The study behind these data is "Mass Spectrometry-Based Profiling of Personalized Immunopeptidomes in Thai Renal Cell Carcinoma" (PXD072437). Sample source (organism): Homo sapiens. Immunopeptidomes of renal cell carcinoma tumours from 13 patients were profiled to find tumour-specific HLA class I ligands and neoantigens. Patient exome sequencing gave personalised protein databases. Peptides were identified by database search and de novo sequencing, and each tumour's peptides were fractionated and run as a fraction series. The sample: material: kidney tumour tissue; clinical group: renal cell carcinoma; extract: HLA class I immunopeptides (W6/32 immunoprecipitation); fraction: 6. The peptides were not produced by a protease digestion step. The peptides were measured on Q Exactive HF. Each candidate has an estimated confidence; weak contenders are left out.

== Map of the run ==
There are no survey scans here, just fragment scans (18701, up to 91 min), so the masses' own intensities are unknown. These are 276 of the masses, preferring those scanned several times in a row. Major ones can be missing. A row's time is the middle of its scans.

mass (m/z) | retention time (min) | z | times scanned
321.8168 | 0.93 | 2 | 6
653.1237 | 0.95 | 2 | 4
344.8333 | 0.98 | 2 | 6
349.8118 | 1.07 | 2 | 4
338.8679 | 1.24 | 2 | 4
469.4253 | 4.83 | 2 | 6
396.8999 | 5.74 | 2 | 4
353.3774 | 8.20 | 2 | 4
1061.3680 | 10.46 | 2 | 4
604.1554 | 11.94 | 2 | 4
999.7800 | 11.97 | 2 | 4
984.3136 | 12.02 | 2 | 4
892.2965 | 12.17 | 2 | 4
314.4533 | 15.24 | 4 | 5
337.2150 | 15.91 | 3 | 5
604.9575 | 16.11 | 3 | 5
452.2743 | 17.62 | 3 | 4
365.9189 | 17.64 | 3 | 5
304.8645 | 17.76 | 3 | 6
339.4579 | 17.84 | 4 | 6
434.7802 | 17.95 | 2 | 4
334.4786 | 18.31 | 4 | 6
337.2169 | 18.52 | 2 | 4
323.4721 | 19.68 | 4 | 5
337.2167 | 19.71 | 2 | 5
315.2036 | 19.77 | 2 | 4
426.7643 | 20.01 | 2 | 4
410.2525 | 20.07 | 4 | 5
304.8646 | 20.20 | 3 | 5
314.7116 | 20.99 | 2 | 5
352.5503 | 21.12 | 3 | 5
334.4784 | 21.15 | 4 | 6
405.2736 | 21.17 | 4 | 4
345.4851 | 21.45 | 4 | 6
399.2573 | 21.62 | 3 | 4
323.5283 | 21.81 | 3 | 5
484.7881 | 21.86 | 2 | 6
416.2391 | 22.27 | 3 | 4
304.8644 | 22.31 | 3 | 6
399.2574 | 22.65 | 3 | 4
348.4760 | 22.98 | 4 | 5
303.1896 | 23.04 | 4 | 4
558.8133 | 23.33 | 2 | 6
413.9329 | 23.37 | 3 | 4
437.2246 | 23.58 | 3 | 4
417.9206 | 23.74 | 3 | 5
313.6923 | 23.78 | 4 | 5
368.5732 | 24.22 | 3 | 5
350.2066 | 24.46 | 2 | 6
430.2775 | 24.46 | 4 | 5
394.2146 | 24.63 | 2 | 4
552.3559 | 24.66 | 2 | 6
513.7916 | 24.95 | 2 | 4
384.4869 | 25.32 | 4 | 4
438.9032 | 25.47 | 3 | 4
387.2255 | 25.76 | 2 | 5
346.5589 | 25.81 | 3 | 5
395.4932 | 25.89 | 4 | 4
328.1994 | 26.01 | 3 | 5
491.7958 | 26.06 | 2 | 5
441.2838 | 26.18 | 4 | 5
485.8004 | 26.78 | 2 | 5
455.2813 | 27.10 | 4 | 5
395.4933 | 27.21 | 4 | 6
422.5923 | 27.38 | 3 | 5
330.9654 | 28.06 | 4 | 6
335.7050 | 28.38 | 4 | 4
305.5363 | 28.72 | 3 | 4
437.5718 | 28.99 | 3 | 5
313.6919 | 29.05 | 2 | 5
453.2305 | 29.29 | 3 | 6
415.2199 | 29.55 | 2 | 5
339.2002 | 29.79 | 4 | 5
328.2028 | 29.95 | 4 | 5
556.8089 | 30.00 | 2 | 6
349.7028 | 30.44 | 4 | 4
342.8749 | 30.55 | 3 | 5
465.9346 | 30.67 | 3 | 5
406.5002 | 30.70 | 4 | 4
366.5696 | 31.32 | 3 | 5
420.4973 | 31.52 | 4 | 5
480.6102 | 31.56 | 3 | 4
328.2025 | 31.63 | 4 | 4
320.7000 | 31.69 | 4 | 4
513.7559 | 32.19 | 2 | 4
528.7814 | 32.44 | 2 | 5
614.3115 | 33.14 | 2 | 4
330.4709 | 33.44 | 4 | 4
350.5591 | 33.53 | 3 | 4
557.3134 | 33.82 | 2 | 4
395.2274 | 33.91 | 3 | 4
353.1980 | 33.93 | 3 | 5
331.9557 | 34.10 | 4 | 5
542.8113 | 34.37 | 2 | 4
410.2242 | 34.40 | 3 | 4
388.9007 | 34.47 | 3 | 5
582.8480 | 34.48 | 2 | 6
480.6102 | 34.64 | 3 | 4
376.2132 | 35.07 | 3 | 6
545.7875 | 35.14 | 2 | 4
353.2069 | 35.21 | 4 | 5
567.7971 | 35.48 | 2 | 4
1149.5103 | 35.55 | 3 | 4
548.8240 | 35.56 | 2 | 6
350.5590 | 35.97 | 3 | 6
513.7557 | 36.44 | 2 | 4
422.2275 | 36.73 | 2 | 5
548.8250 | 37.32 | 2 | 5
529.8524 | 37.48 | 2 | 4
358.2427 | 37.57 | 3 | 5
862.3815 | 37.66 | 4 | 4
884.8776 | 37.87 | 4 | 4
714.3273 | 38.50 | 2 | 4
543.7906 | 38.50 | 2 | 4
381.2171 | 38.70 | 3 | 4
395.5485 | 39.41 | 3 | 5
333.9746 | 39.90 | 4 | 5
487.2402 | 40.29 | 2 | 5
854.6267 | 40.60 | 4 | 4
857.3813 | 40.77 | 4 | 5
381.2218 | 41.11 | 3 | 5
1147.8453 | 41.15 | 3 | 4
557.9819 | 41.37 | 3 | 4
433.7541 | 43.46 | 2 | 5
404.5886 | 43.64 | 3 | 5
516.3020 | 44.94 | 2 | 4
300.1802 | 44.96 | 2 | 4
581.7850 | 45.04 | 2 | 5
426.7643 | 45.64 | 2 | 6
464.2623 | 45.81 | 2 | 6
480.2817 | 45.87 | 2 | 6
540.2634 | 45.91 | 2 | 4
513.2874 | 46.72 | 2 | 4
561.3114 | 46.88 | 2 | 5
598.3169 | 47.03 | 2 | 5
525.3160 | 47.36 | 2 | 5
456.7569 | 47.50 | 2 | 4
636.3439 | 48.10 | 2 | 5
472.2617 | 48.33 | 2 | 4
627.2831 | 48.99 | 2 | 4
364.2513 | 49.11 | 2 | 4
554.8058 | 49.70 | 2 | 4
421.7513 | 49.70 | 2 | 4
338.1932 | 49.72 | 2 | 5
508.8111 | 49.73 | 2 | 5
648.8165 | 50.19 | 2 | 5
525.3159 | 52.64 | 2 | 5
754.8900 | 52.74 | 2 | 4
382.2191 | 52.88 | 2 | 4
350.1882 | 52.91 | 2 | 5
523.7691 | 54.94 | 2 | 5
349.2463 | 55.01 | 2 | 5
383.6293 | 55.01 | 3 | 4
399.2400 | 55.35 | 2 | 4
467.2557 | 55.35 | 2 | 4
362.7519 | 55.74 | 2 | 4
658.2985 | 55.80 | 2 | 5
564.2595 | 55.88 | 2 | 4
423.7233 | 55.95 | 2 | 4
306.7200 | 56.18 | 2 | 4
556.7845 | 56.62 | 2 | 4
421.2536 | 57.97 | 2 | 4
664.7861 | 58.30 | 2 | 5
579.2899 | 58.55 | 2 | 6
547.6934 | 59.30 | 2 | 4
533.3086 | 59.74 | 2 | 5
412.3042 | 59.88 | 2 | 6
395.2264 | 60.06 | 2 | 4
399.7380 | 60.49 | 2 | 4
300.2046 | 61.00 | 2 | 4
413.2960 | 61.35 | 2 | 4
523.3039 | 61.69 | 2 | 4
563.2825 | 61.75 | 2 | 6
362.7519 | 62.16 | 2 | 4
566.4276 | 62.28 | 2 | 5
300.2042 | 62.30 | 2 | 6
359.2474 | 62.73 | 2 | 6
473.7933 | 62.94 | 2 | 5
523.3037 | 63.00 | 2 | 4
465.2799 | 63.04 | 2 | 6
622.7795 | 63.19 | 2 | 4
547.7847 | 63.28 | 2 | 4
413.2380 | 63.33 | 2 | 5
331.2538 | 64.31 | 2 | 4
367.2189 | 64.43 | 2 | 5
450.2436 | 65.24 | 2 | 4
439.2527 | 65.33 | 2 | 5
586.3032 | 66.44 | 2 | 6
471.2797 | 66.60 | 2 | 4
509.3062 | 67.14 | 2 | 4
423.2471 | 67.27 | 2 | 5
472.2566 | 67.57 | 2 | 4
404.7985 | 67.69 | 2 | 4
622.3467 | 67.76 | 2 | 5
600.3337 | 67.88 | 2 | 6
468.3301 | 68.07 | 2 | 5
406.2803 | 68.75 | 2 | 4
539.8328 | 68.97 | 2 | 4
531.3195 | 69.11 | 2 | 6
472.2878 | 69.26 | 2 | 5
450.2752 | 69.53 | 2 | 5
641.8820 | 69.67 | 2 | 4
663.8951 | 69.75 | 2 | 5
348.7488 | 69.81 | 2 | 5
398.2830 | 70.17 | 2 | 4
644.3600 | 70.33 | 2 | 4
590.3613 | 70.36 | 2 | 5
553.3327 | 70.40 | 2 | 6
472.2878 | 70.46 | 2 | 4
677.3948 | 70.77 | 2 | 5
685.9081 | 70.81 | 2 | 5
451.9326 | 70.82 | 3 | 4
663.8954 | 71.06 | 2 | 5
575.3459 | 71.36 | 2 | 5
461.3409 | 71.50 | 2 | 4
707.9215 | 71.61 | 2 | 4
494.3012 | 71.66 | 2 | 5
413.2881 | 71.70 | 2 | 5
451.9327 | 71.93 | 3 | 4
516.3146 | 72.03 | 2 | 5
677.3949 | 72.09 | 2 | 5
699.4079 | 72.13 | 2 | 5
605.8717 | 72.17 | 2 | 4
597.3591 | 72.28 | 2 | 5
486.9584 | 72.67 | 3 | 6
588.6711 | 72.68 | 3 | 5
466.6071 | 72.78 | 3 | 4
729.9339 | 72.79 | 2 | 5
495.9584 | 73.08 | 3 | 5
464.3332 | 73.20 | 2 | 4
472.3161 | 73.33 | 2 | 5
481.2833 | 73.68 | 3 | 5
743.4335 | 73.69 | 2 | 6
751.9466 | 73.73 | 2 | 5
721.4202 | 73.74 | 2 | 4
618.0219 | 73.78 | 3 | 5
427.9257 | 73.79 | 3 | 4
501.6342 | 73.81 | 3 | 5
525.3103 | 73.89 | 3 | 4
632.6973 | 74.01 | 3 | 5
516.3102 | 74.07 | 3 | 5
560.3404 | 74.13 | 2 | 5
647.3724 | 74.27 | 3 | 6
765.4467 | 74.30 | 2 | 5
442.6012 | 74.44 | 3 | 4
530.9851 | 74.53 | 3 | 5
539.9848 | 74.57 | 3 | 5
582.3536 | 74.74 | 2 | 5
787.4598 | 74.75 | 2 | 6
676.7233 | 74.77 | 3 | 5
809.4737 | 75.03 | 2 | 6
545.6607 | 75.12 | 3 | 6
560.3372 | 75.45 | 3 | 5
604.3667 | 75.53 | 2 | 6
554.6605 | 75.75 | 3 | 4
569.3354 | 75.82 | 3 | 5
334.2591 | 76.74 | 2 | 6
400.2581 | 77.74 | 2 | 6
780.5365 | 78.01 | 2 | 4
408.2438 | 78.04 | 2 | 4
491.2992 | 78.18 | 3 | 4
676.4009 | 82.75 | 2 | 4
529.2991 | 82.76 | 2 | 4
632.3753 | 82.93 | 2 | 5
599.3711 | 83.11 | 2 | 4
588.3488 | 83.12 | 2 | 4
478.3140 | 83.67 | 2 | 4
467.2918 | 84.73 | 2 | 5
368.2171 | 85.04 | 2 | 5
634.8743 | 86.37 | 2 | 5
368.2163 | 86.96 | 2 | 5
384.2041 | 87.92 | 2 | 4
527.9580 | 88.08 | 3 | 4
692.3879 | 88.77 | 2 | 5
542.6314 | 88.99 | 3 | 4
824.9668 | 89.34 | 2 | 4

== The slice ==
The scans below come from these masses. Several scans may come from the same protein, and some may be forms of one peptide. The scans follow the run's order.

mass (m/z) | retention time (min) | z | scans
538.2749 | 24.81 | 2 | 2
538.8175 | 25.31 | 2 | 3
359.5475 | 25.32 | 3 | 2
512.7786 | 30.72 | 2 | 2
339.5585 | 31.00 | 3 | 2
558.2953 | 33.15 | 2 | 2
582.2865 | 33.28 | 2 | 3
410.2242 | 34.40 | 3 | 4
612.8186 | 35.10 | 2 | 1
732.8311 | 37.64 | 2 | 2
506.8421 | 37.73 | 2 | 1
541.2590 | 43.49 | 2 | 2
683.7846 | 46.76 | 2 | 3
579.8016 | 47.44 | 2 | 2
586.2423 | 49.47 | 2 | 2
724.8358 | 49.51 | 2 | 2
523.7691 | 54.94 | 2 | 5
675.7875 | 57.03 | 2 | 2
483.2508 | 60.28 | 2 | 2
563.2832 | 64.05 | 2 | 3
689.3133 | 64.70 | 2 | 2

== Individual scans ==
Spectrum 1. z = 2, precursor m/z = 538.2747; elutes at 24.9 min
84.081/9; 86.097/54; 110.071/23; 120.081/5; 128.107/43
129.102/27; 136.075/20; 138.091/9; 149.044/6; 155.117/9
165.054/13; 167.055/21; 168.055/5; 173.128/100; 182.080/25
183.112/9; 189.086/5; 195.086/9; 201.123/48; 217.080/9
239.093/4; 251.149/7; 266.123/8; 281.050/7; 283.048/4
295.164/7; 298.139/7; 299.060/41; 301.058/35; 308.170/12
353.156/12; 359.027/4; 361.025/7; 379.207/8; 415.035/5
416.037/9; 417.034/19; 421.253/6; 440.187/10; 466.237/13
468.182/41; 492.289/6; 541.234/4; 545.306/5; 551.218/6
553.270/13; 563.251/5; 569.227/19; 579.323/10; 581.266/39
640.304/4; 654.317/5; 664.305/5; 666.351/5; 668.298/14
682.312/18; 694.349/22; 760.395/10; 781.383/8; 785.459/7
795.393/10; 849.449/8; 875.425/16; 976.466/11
Peak assignments: [(86.097, "immonium L/I"), (182.080, "y1"), (110.071, "immonium H"), (136.075, "immonium Y"), (579.323, "b5"), (781.383, "b7"), (266.123, "b2"), (379.207, "b3"), (295.164, "y2"), (492.289, "b4"), (666.351, "b6")]
Best hit: QHIISSDLY [strong, 95%]

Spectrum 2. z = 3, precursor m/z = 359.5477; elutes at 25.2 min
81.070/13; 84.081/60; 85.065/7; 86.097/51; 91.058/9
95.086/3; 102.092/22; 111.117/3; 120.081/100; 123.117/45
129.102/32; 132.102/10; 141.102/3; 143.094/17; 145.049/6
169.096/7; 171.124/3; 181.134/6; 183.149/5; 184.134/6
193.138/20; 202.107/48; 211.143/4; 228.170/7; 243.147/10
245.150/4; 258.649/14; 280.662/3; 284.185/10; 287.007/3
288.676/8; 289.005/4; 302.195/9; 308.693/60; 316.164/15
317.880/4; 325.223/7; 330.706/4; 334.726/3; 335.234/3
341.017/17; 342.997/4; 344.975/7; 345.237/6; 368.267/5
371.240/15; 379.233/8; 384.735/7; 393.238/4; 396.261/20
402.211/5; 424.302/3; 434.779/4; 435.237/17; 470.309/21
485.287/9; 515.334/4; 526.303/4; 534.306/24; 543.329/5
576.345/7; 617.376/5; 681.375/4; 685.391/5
Peak assignments: [(120.081, "immonium F"), (84.081, "immonium K-NH3"), (86.097, "immonium L/I"), (534.306, "y4"), (470.309, "y4-CH4SO"), (396.261, "b4"), (435.237, "y3"), (316.164, "int. PAF"), (371.240, "y3-CH4SO"), (132.102, "y1"), (379.233, "b4-NH3"), (228.170, "b2"), (325.223, "b3"), (617.376, "y5-CH4SO"), (543.329, "b5"), (368.267, "a4"), (526.303, "b5-NH3"), (211.143, "b2-NH3"), (515.334, "a5"), (681.375, "y5")]
Best hit: KVPAFVRM[Oxidation]I [very strong, 99%]

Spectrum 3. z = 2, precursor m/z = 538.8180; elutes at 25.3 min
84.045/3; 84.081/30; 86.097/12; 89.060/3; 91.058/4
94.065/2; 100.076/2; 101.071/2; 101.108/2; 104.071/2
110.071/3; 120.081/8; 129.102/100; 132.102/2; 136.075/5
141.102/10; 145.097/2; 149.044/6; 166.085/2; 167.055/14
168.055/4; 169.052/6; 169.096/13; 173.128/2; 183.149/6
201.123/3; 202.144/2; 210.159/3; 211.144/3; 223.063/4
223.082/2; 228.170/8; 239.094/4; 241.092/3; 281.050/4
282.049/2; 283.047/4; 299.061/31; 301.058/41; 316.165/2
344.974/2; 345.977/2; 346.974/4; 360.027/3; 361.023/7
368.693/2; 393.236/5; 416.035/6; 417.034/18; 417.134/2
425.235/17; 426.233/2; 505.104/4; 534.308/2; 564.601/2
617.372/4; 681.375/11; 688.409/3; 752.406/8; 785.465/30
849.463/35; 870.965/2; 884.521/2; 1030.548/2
The same neutral mass as scan 2, at another charge and at about the same time. Recurring here: that scan's b2, y1, y4 and y5.
Peak assignments: [(849.463, "y7"), (785.465, "y7-CH4SO"), (84.081, "immonium K-NH3"), (425.235, "y7^2"), (86.097, "immonium L/I"), (681.375, "y5"), (752.406, "y6"), (228.170, "b2"), (120.081, "immonium F"), (393.236, "y7-CH4SO^2"), (617.372, "y5-CH4SO"), (210.159, "b2-H2O"), (211.144, "b2-NH3"), (688.409, "y6-CH4SO"), (534.308, "y4"), (316.165, "int. PAF"), (101.108, "a1"), (132.102, "y1")]
Best hit: KVPAFVRM[Oxidation]I [very strong, 99%]

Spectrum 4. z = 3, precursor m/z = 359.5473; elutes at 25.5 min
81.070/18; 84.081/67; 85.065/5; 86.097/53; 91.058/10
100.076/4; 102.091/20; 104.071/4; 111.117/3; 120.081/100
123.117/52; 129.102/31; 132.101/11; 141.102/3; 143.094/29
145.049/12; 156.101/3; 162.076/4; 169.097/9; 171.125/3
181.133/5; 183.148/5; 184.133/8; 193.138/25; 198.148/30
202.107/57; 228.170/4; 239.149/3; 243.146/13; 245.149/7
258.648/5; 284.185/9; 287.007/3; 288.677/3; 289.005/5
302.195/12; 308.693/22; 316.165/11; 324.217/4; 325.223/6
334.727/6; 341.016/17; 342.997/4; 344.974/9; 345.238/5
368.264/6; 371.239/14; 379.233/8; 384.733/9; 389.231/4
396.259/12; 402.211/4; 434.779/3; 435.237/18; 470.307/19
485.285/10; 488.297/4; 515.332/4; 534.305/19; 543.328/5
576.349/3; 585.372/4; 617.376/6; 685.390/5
Same precursor as scan 2 and at about the same time. Recurring here: that scan's b2, b3, b4, b5, y1, y3 and y4.
Peak assignments: [(120.081, "immonium F"), (84.081, "immonium K-NH3"), (86.097, "immonium L/I"), (470.307, "y4-CH4SO"), (534.305, "y4"), (435.237, "y3"), (371.239, "y3-CH4SO"), (396.259, "b4"), (132.101, "y1"), (316.165, "int. PAF"), (379.233, "b4-NH3"), (617.376, "y5-CH4SO"), (368.264, "a4"), (325.223, "b3"), (543.328, "b5"), (515.332, "a5"), (228.170, "b2")]
Best hit: KVPAFVRM[Oxidation]I [very strong, 99%]

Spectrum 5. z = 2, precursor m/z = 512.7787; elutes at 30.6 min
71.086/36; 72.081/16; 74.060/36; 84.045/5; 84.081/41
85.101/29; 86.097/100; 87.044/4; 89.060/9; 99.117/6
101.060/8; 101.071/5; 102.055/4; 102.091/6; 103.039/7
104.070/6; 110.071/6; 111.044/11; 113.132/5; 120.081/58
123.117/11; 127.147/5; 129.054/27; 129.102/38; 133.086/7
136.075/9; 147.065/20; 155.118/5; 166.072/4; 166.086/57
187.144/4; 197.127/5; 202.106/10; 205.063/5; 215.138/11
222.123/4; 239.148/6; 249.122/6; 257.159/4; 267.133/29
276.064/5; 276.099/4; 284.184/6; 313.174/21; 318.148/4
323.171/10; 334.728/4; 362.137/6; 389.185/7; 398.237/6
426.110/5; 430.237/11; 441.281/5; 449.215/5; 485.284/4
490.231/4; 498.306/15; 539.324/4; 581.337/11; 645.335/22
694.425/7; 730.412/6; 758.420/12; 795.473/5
Peak assignments: [(86.097, "immonium L/I"), (120.081, "immonium F"), (166.086, "y1"), (84.081, "immonium K-NH3"), (74.060, "immonium T"), (267.133, "y2"), (645.335, "b6"), (498.306, "b5"), (758.420, "b7"), (430.237, "b8^2"), (581.337, "b6-CH4SO"), (323.171, "b6^2"), (389.185, "int. LAGM[Oxidation]"), (694.425, "b7-CH4SO"), (239.148, "b2-H2O"), (249.122, "y2-H2O"), (101.071, "immonium Q"), (795.473, "b8-CH4SO"), (441.281, "b4"), (84.045, "immonium Q-NH3"), (257.159, "b2"), (276.099, "int. AGM[Oxidation]"), (318.148, "int. GM[Oxidation]I")]
Best hit: KQLAGM[Oxidation]ITF [very strong, 99%]

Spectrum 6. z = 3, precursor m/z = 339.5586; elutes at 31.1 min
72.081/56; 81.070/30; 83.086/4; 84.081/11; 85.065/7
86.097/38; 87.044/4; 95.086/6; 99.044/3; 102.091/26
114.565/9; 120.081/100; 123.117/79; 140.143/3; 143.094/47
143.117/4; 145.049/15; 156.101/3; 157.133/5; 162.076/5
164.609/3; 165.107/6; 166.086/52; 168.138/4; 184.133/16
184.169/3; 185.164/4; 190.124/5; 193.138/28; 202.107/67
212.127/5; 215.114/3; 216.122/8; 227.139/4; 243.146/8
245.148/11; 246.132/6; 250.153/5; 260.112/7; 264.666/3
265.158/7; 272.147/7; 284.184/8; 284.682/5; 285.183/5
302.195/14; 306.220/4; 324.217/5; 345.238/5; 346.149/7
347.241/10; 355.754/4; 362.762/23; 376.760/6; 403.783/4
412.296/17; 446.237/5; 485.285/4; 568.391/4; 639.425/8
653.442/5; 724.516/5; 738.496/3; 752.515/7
Peak assignments: [(120.081, "immonium F"), (72.081, "immonium V"), (166.086, "y1"), (86.097, "immonium L/I"), (84.081, "immonium K-NH3"), (639.425, "b6"), (752.515, "b7"), (265.158, "y2"), (376.760, "b7^2"), (724.516, "a7"), (568.391, "b5"), (143.117, "a2")]
Best hit: VARKLALVF [strong, 95%]

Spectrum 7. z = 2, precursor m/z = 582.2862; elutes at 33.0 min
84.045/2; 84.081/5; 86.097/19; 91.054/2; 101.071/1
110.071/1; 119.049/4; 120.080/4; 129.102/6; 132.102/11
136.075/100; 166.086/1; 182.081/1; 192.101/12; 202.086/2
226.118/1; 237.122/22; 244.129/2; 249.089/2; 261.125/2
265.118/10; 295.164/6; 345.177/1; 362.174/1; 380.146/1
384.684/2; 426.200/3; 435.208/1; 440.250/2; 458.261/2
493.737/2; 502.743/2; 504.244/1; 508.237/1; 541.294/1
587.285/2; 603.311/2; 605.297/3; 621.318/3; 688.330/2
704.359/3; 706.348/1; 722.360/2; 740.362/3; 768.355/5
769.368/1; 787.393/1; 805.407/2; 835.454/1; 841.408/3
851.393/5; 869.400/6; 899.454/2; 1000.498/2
Peak assignments: [(136.075, "immonium Y"), (237.122, "a2"), (86.097, "immonium L/I"), (132.102, "y1"), (265.118, "b2"), (295.164, "y2"), (869.400, "b7"), (84.081, "immonium K-NH3"), (851.393, "b7-H2O"), (768.355, "b6"), (621.318, "b5"), (841.408, "a7"), (426.200, "b7-H2O^2"), (704.359, "b6-CH4SO"), (740.362, "a6"), (244.129, "int. DK"), (249.089, "int. M[Oxidation]T"), (899.454, "y7"), (805.407, "b7-CH4SO"), (603.311, "b5-H2O"), (261.125, "int. IM[Oxidation]"), (1000.498, "y8"), (458.261, "int. TDKI"), (384.684, "b6^2"), (362.174, "int. IM[Oxidation]T"), (504.244, "int. DKIM[Oxidation]"), (835.454, "y7-CH4SO"), (508.237, "b4"), (435.208, "b7^2"), (380.146, "b3"), (345.177, "int. TDK")]
Best hit: YTDKIM[Oxidation]TYL [very strong, 99%]

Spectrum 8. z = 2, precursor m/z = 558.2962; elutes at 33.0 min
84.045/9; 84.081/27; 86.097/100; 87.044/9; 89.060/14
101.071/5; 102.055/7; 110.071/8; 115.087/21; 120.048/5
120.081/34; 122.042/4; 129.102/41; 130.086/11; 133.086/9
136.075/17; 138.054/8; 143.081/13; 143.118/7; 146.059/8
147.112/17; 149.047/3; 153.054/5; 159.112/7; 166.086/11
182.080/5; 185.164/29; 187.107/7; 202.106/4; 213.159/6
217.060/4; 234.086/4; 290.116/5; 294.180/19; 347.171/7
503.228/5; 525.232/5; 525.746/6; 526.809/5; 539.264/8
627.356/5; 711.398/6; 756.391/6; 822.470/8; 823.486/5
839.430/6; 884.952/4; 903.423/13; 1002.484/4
Peak assignments: [(86.097, "immonium L/I"), (129.102, "y1-H2O"), (120.081, "immonium F"), (185.164, "a2"), (84.081, "immonium K-NH3"), (294.180, "y2"), (147.112, "y1"), (136.075, "immonium Y"), (903.423, "y7"), (130.086, "y1-NH3"), (84.045, "immonium E-H2O"), (102.055, "immonium E"), (213.159, "b2"), (839.430, "y7-CH4SO"), (756.391, "y6"), (627.356, "y5"), (1002.484, "y8")]
Best hit: IVM[Oxidation]EGYLFK [very strong, 99%]

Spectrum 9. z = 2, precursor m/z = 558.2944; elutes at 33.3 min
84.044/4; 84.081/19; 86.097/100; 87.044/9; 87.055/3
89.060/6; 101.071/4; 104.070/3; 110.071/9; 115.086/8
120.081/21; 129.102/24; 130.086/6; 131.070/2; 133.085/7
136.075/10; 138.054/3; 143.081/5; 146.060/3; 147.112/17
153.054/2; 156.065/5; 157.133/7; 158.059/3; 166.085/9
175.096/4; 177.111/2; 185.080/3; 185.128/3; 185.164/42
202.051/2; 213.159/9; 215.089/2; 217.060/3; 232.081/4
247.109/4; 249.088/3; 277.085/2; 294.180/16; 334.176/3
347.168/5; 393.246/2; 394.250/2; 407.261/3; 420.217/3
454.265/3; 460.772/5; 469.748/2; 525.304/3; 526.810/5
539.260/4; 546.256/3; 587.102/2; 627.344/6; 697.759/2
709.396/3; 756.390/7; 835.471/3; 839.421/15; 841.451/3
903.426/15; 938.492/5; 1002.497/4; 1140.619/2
Same precursor as scan 8 and at about the same time. Recurring here: that scan's b2, y1, y2, y5, y6, y7 and y8.
Peak assignments: [(86.097, "immonium L/I"), (185.164, "a2"), (129.102, "y1-H2O"), (120.081, "immonium F"), (84.081, "immonium K-NH3"), (147.112, "y1"), (294.180, "y2"), (839.421, "y7-CH4SO"), (903.426, "y7"), (136.075, "immonium Y"), (213.159, "b2"), (756.390, "y6"), (627.344, "y5"), (130.086, "y1-NH3"), (938.492, "y8-CH4SO"), (1002.497, "y8"), (247.109, "int. VM[Oxidation]"), (84.044, "immonium E-H2O"), (407.261, "y3"), (249.088, "int. M[Oxidation]E-CO"), (546.256, "b5"), (334.176, "int. GYL"), (277.085, "int. M[Oxidation]E")]
Best hit: IVM[Oxidation]EGYLFK [very strong, 99%]

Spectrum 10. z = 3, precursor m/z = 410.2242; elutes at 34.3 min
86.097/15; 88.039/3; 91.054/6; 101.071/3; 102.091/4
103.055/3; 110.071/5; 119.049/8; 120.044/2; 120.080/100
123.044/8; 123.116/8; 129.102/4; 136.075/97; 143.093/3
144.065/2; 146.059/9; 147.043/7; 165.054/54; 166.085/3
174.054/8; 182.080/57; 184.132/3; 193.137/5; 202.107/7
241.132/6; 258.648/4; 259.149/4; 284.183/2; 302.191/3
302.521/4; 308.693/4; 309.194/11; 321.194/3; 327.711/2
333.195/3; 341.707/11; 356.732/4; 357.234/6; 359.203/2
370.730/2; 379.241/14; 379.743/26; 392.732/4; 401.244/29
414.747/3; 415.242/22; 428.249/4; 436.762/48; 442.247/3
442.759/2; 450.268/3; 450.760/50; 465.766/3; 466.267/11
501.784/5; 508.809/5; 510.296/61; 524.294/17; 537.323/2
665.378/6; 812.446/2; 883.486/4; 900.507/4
Peak assignments: [(120.080, "immonium F"), (136.075, "immonium Y"), (182.080, "y1"), (450.760, "b7^2"), (415.242, "b6^2"), (524.294, "b8^2"), (86.097, "immonium L/I"), (341.707, "b5^2"), (665.378, "b5-NH3"), (900.507, "b7"), (883.486, "b7-NH3"), (442.247, "b7-NH3^2"), (333.195, "b5-NH3^2"), (101.071, "immonium Q"), (537.323, "b4-NH3"), (812.446, "b6-NH3")]
Best hit: RQRLQFAFY [very strong, 99%]

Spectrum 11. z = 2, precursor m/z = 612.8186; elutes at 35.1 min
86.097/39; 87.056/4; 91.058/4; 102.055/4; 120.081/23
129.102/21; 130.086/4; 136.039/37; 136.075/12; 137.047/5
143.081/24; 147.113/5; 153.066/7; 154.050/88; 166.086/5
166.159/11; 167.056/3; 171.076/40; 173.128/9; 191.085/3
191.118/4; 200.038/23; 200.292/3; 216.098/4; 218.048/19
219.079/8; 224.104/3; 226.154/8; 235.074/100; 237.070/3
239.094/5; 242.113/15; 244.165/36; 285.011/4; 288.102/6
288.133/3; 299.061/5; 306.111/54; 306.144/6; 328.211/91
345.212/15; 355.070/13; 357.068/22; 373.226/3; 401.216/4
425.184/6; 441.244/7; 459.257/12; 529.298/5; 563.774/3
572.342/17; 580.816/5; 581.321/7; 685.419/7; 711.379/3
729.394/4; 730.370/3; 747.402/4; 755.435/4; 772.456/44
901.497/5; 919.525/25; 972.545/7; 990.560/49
Peak assignments: [(235.074, "b2"), (306.111, "b3"), (990.560, "y9"), (772.456, "y7"), (171.076, "b2-CH4SO"), (86.097, "immonium L/I"), (244.165, "y2"), (919.525, "y8"), (120.081, "immonium F"), (129.102, "y1-H2O"), (572.342, "y5"), (345.212, "y3"), (242.113, "b3-CH4SO"), (459.257, "y4"), (226.154, "y2-H2O"), (219.079, "int. M[Oxidation]A"), (441.244, "y4-H2O"), (685.419, "y6"), (972.545, "y9-H2O"), (581.321, "precursor-CH4SO^2 M+1"), (288.102, "b3-H2O"), (306.144, "int. AFS"), (580.816, "precursor-CH4SO^2"), (147.113, "y1"), (216.098, "int. NT"), (755.435, "y7-NH3"), (130.086, "y1-NH3"), (87.056, "immonium N"), (288.133, "int. AFS-H2O"), (191.085, "int. M[Oxidation]A-CO")]
Best hit: SM[Oxidation]AFSILNTPK [very strong, 99%]

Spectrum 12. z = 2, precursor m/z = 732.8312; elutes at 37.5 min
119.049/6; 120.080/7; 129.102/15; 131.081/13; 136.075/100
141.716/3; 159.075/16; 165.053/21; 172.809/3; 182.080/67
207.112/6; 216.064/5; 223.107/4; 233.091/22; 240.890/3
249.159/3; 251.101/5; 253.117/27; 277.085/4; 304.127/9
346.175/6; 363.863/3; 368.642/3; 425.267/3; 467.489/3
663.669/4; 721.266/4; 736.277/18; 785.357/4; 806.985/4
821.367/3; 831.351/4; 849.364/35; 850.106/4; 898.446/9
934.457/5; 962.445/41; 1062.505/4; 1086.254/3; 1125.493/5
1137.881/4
Peak assignments: [(136.075, "immonium Y"), (182.080, "y1"), (962.445, "b8"), (849.364, "b7"), (253.117, "y2"), (233.091, "int. YS-H2O"), (736.277, "b6"), (159.075, "int. SA"), (131.081, "int. SA-CO"), (898.446, "b8-CH4SO"), (251.101, "int. YS"), (277.085, "int. EM[Oxidation]"), (831.351, "b7-H2O"), (223.107, "int. YS-CO"), (368.642, "b6^2"), (821.367, "a7")]
Best hit: KSDEM[Oxidation]ELLYSAY [very strong, 99%]

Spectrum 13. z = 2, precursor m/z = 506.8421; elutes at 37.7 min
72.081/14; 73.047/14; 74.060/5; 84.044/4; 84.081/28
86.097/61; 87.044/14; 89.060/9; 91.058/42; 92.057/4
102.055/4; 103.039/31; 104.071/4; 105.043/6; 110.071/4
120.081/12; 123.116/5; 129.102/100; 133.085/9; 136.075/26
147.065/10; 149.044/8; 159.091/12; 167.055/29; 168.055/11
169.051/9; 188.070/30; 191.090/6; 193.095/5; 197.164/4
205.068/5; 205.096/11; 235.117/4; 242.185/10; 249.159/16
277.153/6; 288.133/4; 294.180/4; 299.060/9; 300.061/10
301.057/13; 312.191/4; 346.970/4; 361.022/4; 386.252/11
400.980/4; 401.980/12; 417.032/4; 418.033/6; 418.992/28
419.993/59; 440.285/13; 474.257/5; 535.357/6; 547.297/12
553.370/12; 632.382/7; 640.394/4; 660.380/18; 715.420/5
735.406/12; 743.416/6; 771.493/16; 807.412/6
Peak assignments: [(86.097, "immonium L/I"), (84.081, "immonium K-NH3"), (771.493, "y7"), (440.285, "b4"), (553.370, "b5"), (386.252, "y7^2"), (242.185, "b2"), (535.357, "b5-H2O"), (74.060, "immonium T")]
Best hit: KIPTLKISL [strong, 85%]

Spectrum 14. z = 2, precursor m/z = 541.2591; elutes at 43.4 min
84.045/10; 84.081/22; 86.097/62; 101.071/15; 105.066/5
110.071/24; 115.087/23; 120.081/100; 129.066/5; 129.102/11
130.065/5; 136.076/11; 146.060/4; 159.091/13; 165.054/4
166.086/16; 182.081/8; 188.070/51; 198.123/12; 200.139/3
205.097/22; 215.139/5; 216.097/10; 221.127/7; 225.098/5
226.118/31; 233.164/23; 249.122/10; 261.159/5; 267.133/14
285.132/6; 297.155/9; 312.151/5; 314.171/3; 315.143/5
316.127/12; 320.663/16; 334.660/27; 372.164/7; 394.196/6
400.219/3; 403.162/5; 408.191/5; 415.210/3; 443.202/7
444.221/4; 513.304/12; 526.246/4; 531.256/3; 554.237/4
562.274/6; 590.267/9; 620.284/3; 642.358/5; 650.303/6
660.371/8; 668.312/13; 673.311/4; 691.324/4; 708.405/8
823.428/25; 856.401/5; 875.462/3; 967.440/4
Peak assignments: [(120.081, "immonium F"), (226.118, "b2"), (334.660, "b6^2"), (110.071, "immonium H"), (166.086, "y1"), (101.071, "immonium Q"), (267.133, "y2"), (668.312, "b6"), (198.123, "a2"), (249.122, "y2-H2O"), (84.045, "immonium Q-NH3"), (297.155, "b3"), (443.202, "int. AFSH"), (372.164, "int. FSH"), (650.303, "b6-H2O"), (408.191, "b7^2"), (856.401, "y7"), (444.221, "b4"), (531.256, "b5"), (620.284, "y5-H2O")]
Best hit: PQAFSHFTF [very strong, 99%]

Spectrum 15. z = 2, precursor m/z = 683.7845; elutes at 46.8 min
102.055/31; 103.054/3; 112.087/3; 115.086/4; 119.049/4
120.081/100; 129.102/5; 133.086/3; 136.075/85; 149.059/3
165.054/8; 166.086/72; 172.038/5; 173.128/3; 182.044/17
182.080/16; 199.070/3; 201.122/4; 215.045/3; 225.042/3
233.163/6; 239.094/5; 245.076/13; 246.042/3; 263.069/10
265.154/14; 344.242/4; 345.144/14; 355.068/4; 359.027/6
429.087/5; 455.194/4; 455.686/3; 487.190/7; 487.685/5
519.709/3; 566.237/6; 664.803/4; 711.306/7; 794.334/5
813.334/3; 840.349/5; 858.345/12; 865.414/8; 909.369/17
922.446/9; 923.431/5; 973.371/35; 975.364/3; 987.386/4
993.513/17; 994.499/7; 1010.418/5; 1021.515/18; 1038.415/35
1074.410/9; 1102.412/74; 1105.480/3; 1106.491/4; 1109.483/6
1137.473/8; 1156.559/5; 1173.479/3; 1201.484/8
Peak assignments: [(120.081, "immonium F"), (136.075, "immonium Y"), (1102.412, "b8"), (166.086, "y1"), (1038.415, "b8-CH4SO"), (973.371, "b7"), (102.055, "immonium E"), (909.369, "b7-CH4SO"), (265.154, "y2"), (245.076, "int. ED"), (858.345, "b6"), (263.069, "b2"), (1201.484, "b9"), (487.190, "b7^2"), (566.237, "b4"), (1173.479, "a9"), (199.070, "b2-CH4SO"), (112.087, "immonium R-NH3")]
Best hit: DM[Oxidation]FRYEDEVF [very strong, 99%]

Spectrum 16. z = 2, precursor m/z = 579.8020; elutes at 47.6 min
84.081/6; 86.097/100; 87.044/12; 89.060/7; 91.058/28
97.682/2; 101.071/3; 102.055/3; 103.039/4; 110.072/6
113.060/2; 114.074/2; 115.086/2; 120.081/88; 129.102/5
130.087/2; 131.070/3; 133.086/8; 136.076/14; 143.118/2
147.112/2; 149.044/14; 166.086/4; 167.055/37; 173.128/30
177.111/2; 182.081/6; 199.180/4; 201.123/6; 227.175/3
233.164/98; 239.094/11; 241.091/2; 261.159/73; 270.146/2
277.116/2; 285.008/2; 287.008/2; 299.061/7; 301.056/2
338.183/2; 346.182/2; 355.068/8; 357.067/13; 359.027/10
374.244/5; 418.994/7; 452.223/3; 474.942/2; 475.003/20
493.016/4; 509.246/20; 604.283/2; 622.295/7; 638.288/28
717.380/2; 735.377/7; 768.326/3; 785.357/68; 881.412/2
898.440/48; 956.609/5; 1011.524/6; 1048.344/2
Peak assignments: [(86.097, "immonium L/I"), (233.164, "a2"), (120.081, "immonium F"), (261.159, "b2"), (785.357, "y6"), (898.440, "y7"), (638.288, "y5"), (509.246, "y4"), (136.076, "immonium Y"), (1011.524, "y8"), (182.081, "y1"), (374.244, "b3"), (199.180, "int. LI-CO"), (768.326, "y6-NH3"), (452.223, "y3"), (227.175, "int. LI"), (102.055, "immonium E"), (881.412, "y7-NH3"), (338.183, "y2"), (277.116, "int. FE")]
Best hit: FLIFEGNRY [very strong, 99%]

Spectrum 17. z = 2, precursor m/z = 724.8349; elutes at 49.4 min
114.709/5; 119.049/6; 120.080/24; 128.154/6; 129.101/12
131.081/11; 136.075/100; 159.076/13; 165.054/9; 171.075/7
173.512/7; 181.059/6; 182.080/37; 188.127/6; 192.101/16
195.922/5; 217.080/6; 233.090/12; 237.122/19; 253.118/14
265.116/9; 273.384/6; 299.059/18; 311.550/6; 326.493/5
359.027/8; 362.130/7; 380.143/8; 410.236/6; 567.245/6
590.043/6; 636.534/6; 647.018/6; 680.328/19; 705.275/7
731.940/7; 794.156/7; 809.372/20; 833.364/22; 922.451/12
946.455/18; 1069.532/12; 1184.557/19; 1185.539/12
Peak assignments: [(136.075, "immonium Y"), (182.080, "y1"), (120.080, "immonium F"), (809.372, "y7"), (237.122, "a2"), (1184.557, "y10"), (680.328, "y6"), (1069.532, "y9"), (922.451, "y8"), (265.116, "b2"), (380.143, "b3"), (362.130, "b3-H2O"), (567.245, "y5"), (217.080, "int. TD")]
Best hit: YTDFLEIRDGGY [very strong, 99%]

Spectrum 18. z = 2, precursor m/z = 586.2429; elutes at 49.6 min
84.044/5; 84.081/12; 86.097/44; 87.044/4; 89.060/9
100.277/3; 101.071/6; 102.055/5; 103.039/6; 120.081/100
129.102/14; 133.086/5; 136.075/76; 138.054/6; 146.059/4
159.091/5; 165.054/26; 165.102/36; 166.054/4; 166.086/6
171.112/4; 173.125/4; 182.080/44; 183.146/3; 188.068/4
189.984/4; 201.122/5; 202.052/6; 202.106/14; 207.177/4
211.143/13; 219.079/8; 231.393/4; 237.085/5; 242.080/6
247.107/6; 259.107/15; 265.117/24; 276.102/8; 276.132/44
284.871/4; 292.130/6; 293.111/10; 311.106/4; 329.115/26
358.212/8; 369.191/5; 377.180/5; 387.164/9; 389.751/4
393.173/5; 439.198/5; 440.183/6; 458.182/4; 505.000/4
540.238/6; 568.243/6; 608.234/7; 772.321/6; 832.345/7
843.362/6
Peak assignments: [(120.081, "immonium F"), (136.075, "immonium Y"), (182.080, "y1"), (276.132, "b2"), (329.115, "y2"), (265.117, "y2-CH4SO"), (259.107, "b2-NH3"), (293.111, "int. YE"), (219.079, "int. AM[Oxidation]"), (276.102, "int. GAM[Oxidation]"), (832.345, "y7-CH4SO"), (292.130, "int. QY"), (101.071, "immonium Q"), (843.362, "b7"), (440.183, "int. YEF"), (772.321, "b6"), (568.243, "b4"), (439.198, "b3"), (84.044, "immonium E-H2O"), (102.055, "immonium E"), (393.173, "y4-CH4SO"), (311.106, "y2-H2O")]
Best hit: FQYEFGAM[Oxidation]Y [very strong, 99%]

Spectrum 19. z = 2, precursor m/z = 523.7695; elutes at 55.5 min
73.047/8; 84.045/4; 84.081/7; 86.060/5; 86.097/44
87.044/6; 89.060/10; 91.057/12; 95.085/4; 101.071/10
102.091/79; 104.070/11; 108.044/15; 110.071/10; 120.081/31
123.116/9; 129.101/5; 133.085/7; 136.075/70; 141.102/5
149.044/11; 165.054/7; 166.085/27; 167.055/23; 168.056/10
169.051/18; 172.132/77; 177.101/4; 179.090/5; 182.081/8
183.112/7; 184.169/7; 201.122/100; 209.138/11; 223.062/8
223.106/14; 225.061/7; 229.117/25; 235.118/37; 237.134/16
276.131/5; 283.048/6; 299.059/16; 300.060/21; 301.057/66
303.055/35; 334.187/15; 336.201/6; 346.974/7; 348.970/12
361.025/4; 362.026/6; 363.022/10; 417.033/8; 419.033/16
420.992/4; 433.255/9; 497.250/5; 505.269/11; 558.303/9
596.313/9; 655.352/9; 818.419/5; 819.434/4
Peak assignments: [(201.122, "a2"), (136.075, "immonium Y"), (86.097, "immonium L/I"), (120.081, "immonium F"), (166.085, "y1"), (229.117, "b2"), (334.187, "int. PHV"), (223.106, "y2"), (110.071, "immonium H"), (558.303, "y5"), (433.255, "int. PHVV"), (655.352, "y6"), (336.201, "int. HVV"), (497.250, "int. YPHV"), (818.419, "y7")]
Best hit: DLYPHVVGF [very strong, 98%]

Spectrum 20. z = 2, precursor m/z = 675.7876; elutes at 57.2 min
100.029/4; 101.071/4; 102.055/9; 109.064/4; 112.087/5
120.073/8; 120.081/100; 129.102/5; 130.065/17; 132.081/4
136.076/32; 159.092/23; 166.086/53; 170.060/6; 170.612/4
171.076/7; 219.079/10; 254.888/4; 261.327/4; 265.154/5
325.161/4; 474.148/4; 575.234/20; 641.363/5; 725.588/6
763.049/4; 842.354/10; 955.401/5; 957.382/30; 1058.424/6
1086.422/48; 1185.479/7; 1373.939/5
Against scan 15, this peptide measures about 15.99 Da lighter. Shared peaks include that scan's y1 and y2. Shifted by that mass: that scan's b6 to 842.354, b7 to 957.382, b8 to 1086.422, b9 to 1185.479.
Peak assignments: [(120.081, "immonium F"), (166.086, "y1"), (1086.422, "b8"), (136.076, "immonium Y"), (957.382, "b7"), (219.079, "a2"), (842.354, "b6"), (102.055, "immonium E"), (1185.479, "b9"), (1058.424, "a8"), (112.087, "immonium R-NH3"), (265.154, "y2")]
Best hit: DMFRYEDEVF [strong, 90%]

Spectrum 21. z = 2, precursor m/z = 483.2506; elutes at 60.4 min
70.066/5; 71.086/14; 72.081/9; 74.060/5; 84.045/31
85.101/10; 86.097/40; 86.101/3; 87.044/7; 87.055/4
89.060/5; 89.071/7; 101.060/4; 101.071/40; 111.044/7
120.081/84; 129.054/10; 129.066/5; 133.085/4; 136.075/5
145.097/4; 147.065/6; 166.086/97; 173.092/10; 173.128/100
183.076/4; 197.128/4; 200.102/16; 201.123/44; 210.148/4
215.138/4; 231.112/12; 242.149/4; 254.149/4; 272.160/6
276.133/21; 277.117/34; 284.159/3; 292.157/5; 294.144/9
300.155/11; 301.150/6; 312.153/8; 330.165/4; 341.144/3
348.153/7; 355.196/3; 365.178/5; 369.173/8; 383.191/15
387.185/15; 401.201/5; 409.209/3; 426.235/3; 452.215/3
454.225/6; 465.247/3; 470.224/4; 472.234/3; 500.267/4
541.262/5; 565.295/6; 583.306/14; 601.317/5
Peak assignments: [(173.128, "a2"), (166.086, "y1"), (120.081, "immonium F"), (201.123, "b2"), (86.097, "immonium L/I"), (101.071, "immonium Q"), (277.117, "y2-NH3"), (84.045, "immonium Q-NH3"), (276.133, "y2-H2O"), (200.102, "int. AQ"), (387.185, "b4"), (583.306, "b6-H2O"), (300.155, "int. LAD"), (173.092, "int. TA"), (294.144, "y2"), (369.173, "b4-H2O"), (312.153, "int. DLT-H2O"), (348.153, "y3-NH3"), (301.150, "int. TAQ"), (272.160, "b3"), (601.317, "b6"), (74.060, "immonium T"), (401.201, "int. ADLT"), (365.178, "y3"), (254.149, "b3-H2O"), (215.138, "int. LT"), (197.128, "int. LT-H2O"), (145.097, "int. TA-CO"), (330.165, "int. DLT"), (500.267, "b5")]
Best hit: SLADLTAQF [very strong, 99%]

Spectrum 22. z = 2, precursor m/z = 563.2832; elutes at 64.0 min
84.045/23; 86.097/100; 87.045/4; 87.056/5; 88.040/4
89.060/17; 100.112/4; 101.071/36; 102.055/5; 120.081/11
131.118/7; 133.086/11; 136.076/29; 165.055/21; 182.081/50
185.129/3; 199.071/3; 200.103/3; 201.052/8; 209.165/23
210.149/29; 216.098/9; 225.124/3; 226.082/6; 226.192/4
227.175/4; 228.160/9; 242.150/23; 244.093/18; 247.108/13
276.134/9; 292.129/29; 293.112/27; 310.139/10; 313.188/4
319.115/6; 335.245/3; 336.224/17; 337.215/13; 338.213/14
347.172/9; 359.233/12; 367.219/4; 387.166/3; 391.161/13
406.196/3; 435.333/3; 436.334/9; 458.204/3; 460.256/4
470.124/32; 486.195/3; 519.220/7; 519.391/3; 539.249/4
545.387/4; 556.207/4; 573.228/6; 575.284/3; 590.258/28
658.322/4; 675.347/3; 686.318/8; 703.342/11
Peak assignments: [(86.097, "immonium L/I"), (182.081, "y1"), (101.071, "a1"), (292.129, "y2-H2O"), (136.076, "immonium Y"), (590.258, "b5"), (293.112, "y2-NH3"), (84.045, "immonium Q-NH3"), (242.150, "int. LQ"), (703.342, "b6"), (310.139, "y2"), (216.098, "b2"), (686.318, "b6-NH3"), (573.228, "b5-NH3"), (87.056, "immonium N"), (227.175, "int. IL"), (675.347, "a6"), (458.204, "b4-H2O"), (199.071, "b2-NH3"), (406.196, "y3-NH3")]
Best hit: QSLM[Oxidation]NILQY [strong, 95%]

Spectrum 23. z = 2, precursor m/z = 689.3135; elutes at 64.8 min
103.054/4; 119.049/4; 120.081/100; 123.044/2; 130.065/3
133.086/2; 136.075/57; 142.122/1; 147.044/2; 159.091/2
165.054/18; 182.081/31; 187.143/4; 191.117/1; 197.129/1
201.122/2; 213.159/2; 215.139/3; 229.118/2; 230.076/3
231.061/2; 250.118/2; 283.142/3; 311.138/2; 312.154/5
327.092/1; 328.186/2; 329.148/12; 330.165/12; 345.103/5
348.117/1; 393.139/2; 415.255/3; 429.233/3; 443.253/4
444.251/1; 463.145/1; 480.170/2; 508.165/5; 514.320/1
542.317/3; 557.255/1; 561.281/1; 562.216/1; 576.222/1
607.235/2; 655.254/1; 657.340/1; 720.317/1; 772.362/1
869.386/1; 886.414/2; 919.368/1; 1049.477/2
Peak assignments: [(120.081, "immonium F"), (136.075, "immonium Y"), (182.081, "y1"), (330.165, "b3"), (329.148, "y2"), (508.165, "int. DDNY"), (345.103, "int. DDN"), (312.154, "b3-H2O"), (187.143, "a2"), (443.253, "b4"), (429.233, "int. TDLV"), (215.139, "b2"), (230.076, "int. DN"), (415.255, "a4"), (542.317, "b5"), (886.414, "b8"), (229.118, "int. DL"), (1049.477, "b9"), (393.139, "int. DNY"), (213.159, "int. LV"), (311.138, "y2-H2O"), (231.061, "int. DD"), (201.122, "int. DL-CO"), (328.186, "int. DLV"), (869.386, "b8-NH3"), (772.362, "b7"), (514.320, "a5"), (197.129, "b2-H2O"), (657.340, "b6")]
Best hit: LTDLVDDNYFY [very strong, 99%]

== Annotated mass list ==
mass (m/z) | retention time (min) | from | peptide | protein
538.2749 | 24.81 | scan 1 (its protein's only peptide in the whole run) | QHIISSDLY | ZSWIM6 (rests on one peptide)
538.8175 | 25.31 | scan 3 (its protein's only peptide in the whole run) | KVPAFVRM[Oxidation]I | PITPNB (rests on one peptide)
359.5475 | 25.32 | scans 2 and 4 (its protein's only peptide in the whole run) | KVPAFVRM[Oxidation]I | PITPNB (rests on one peptide)
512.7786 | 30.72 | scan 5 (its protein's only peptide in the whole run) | KQLAGM[Oxidation]ITF | COG4 (rests on one peptide)
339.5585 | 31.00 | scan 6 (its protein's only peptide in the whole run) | VARKLALVF | UBP1 (rests on one peptide)
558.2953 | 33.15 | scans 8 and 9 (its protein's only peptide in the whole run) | IVM[Oxidation]EGYLFK | ACAP2 (rests on one peptide)
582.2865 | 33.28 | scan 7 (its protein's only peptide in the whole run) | YTDKIM[Oxidation]TYL | NT5C2 (rests on one peptide)
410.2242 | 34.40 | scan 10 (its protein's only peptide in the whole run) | RQRLQFAFY | B4GALT5 (rests on one peptide)
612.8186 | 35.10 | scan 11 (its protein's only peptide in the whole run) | SM[Oxidation]AFSILNTPK | NUMA1 (rests on one peptide)
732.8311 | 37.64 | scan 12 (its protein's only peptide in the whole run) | KSDEM[Oxidation]ELLYSAY | BRD9 (rests on one peptide)
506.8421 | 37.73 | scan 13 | KIPTLKISL | PRPF8
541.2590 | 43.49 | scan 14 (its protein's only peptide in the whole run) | PQAFSHFTF | EEF2K (rests on one peptide)
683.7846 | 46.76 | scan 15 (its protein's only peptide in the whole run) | DM[Oxidation]FRYEDEVF | G3BP2 (rests on one peptide)
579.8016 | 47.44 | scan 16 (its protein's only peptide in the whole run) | FLIFEGNRY | SUPT5H (rests on one peptide)
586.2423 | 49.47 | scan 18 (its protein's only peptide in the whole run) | FQYEFGAM[Oxidation]Y | TMEM63A (rests on one peptide)
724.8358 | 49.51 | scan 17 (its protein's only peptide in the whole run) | YTDFLEIRDGGY | CUBN (rests on one peptide)
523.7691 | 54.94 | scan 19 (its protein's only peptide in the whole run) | DLYPHVVGF | ARHGAP1 (rests on one peptide)
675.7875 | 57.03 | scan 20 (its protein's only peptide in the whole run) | DMFRYEDEVF | G3BP2 (rests on one peptide)
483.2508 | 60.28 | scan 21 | SLADLTAQF | THEMIS2
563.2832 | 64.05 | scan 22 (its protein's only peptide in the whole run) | QSLM[Oxidation]NILQY | HEATR1 (rests on one peptide)
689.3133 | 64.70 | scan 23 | LTDLVDDNYFY | PRPF8

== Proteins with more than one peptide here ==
- Scans 13 and 23: 2 peptides of Pre-mRNA-processing-splicing factor 8 (PRPF8, Q6P2Q9). These scans cover residues 246-256 and 1565-1573 of its 2335 residues.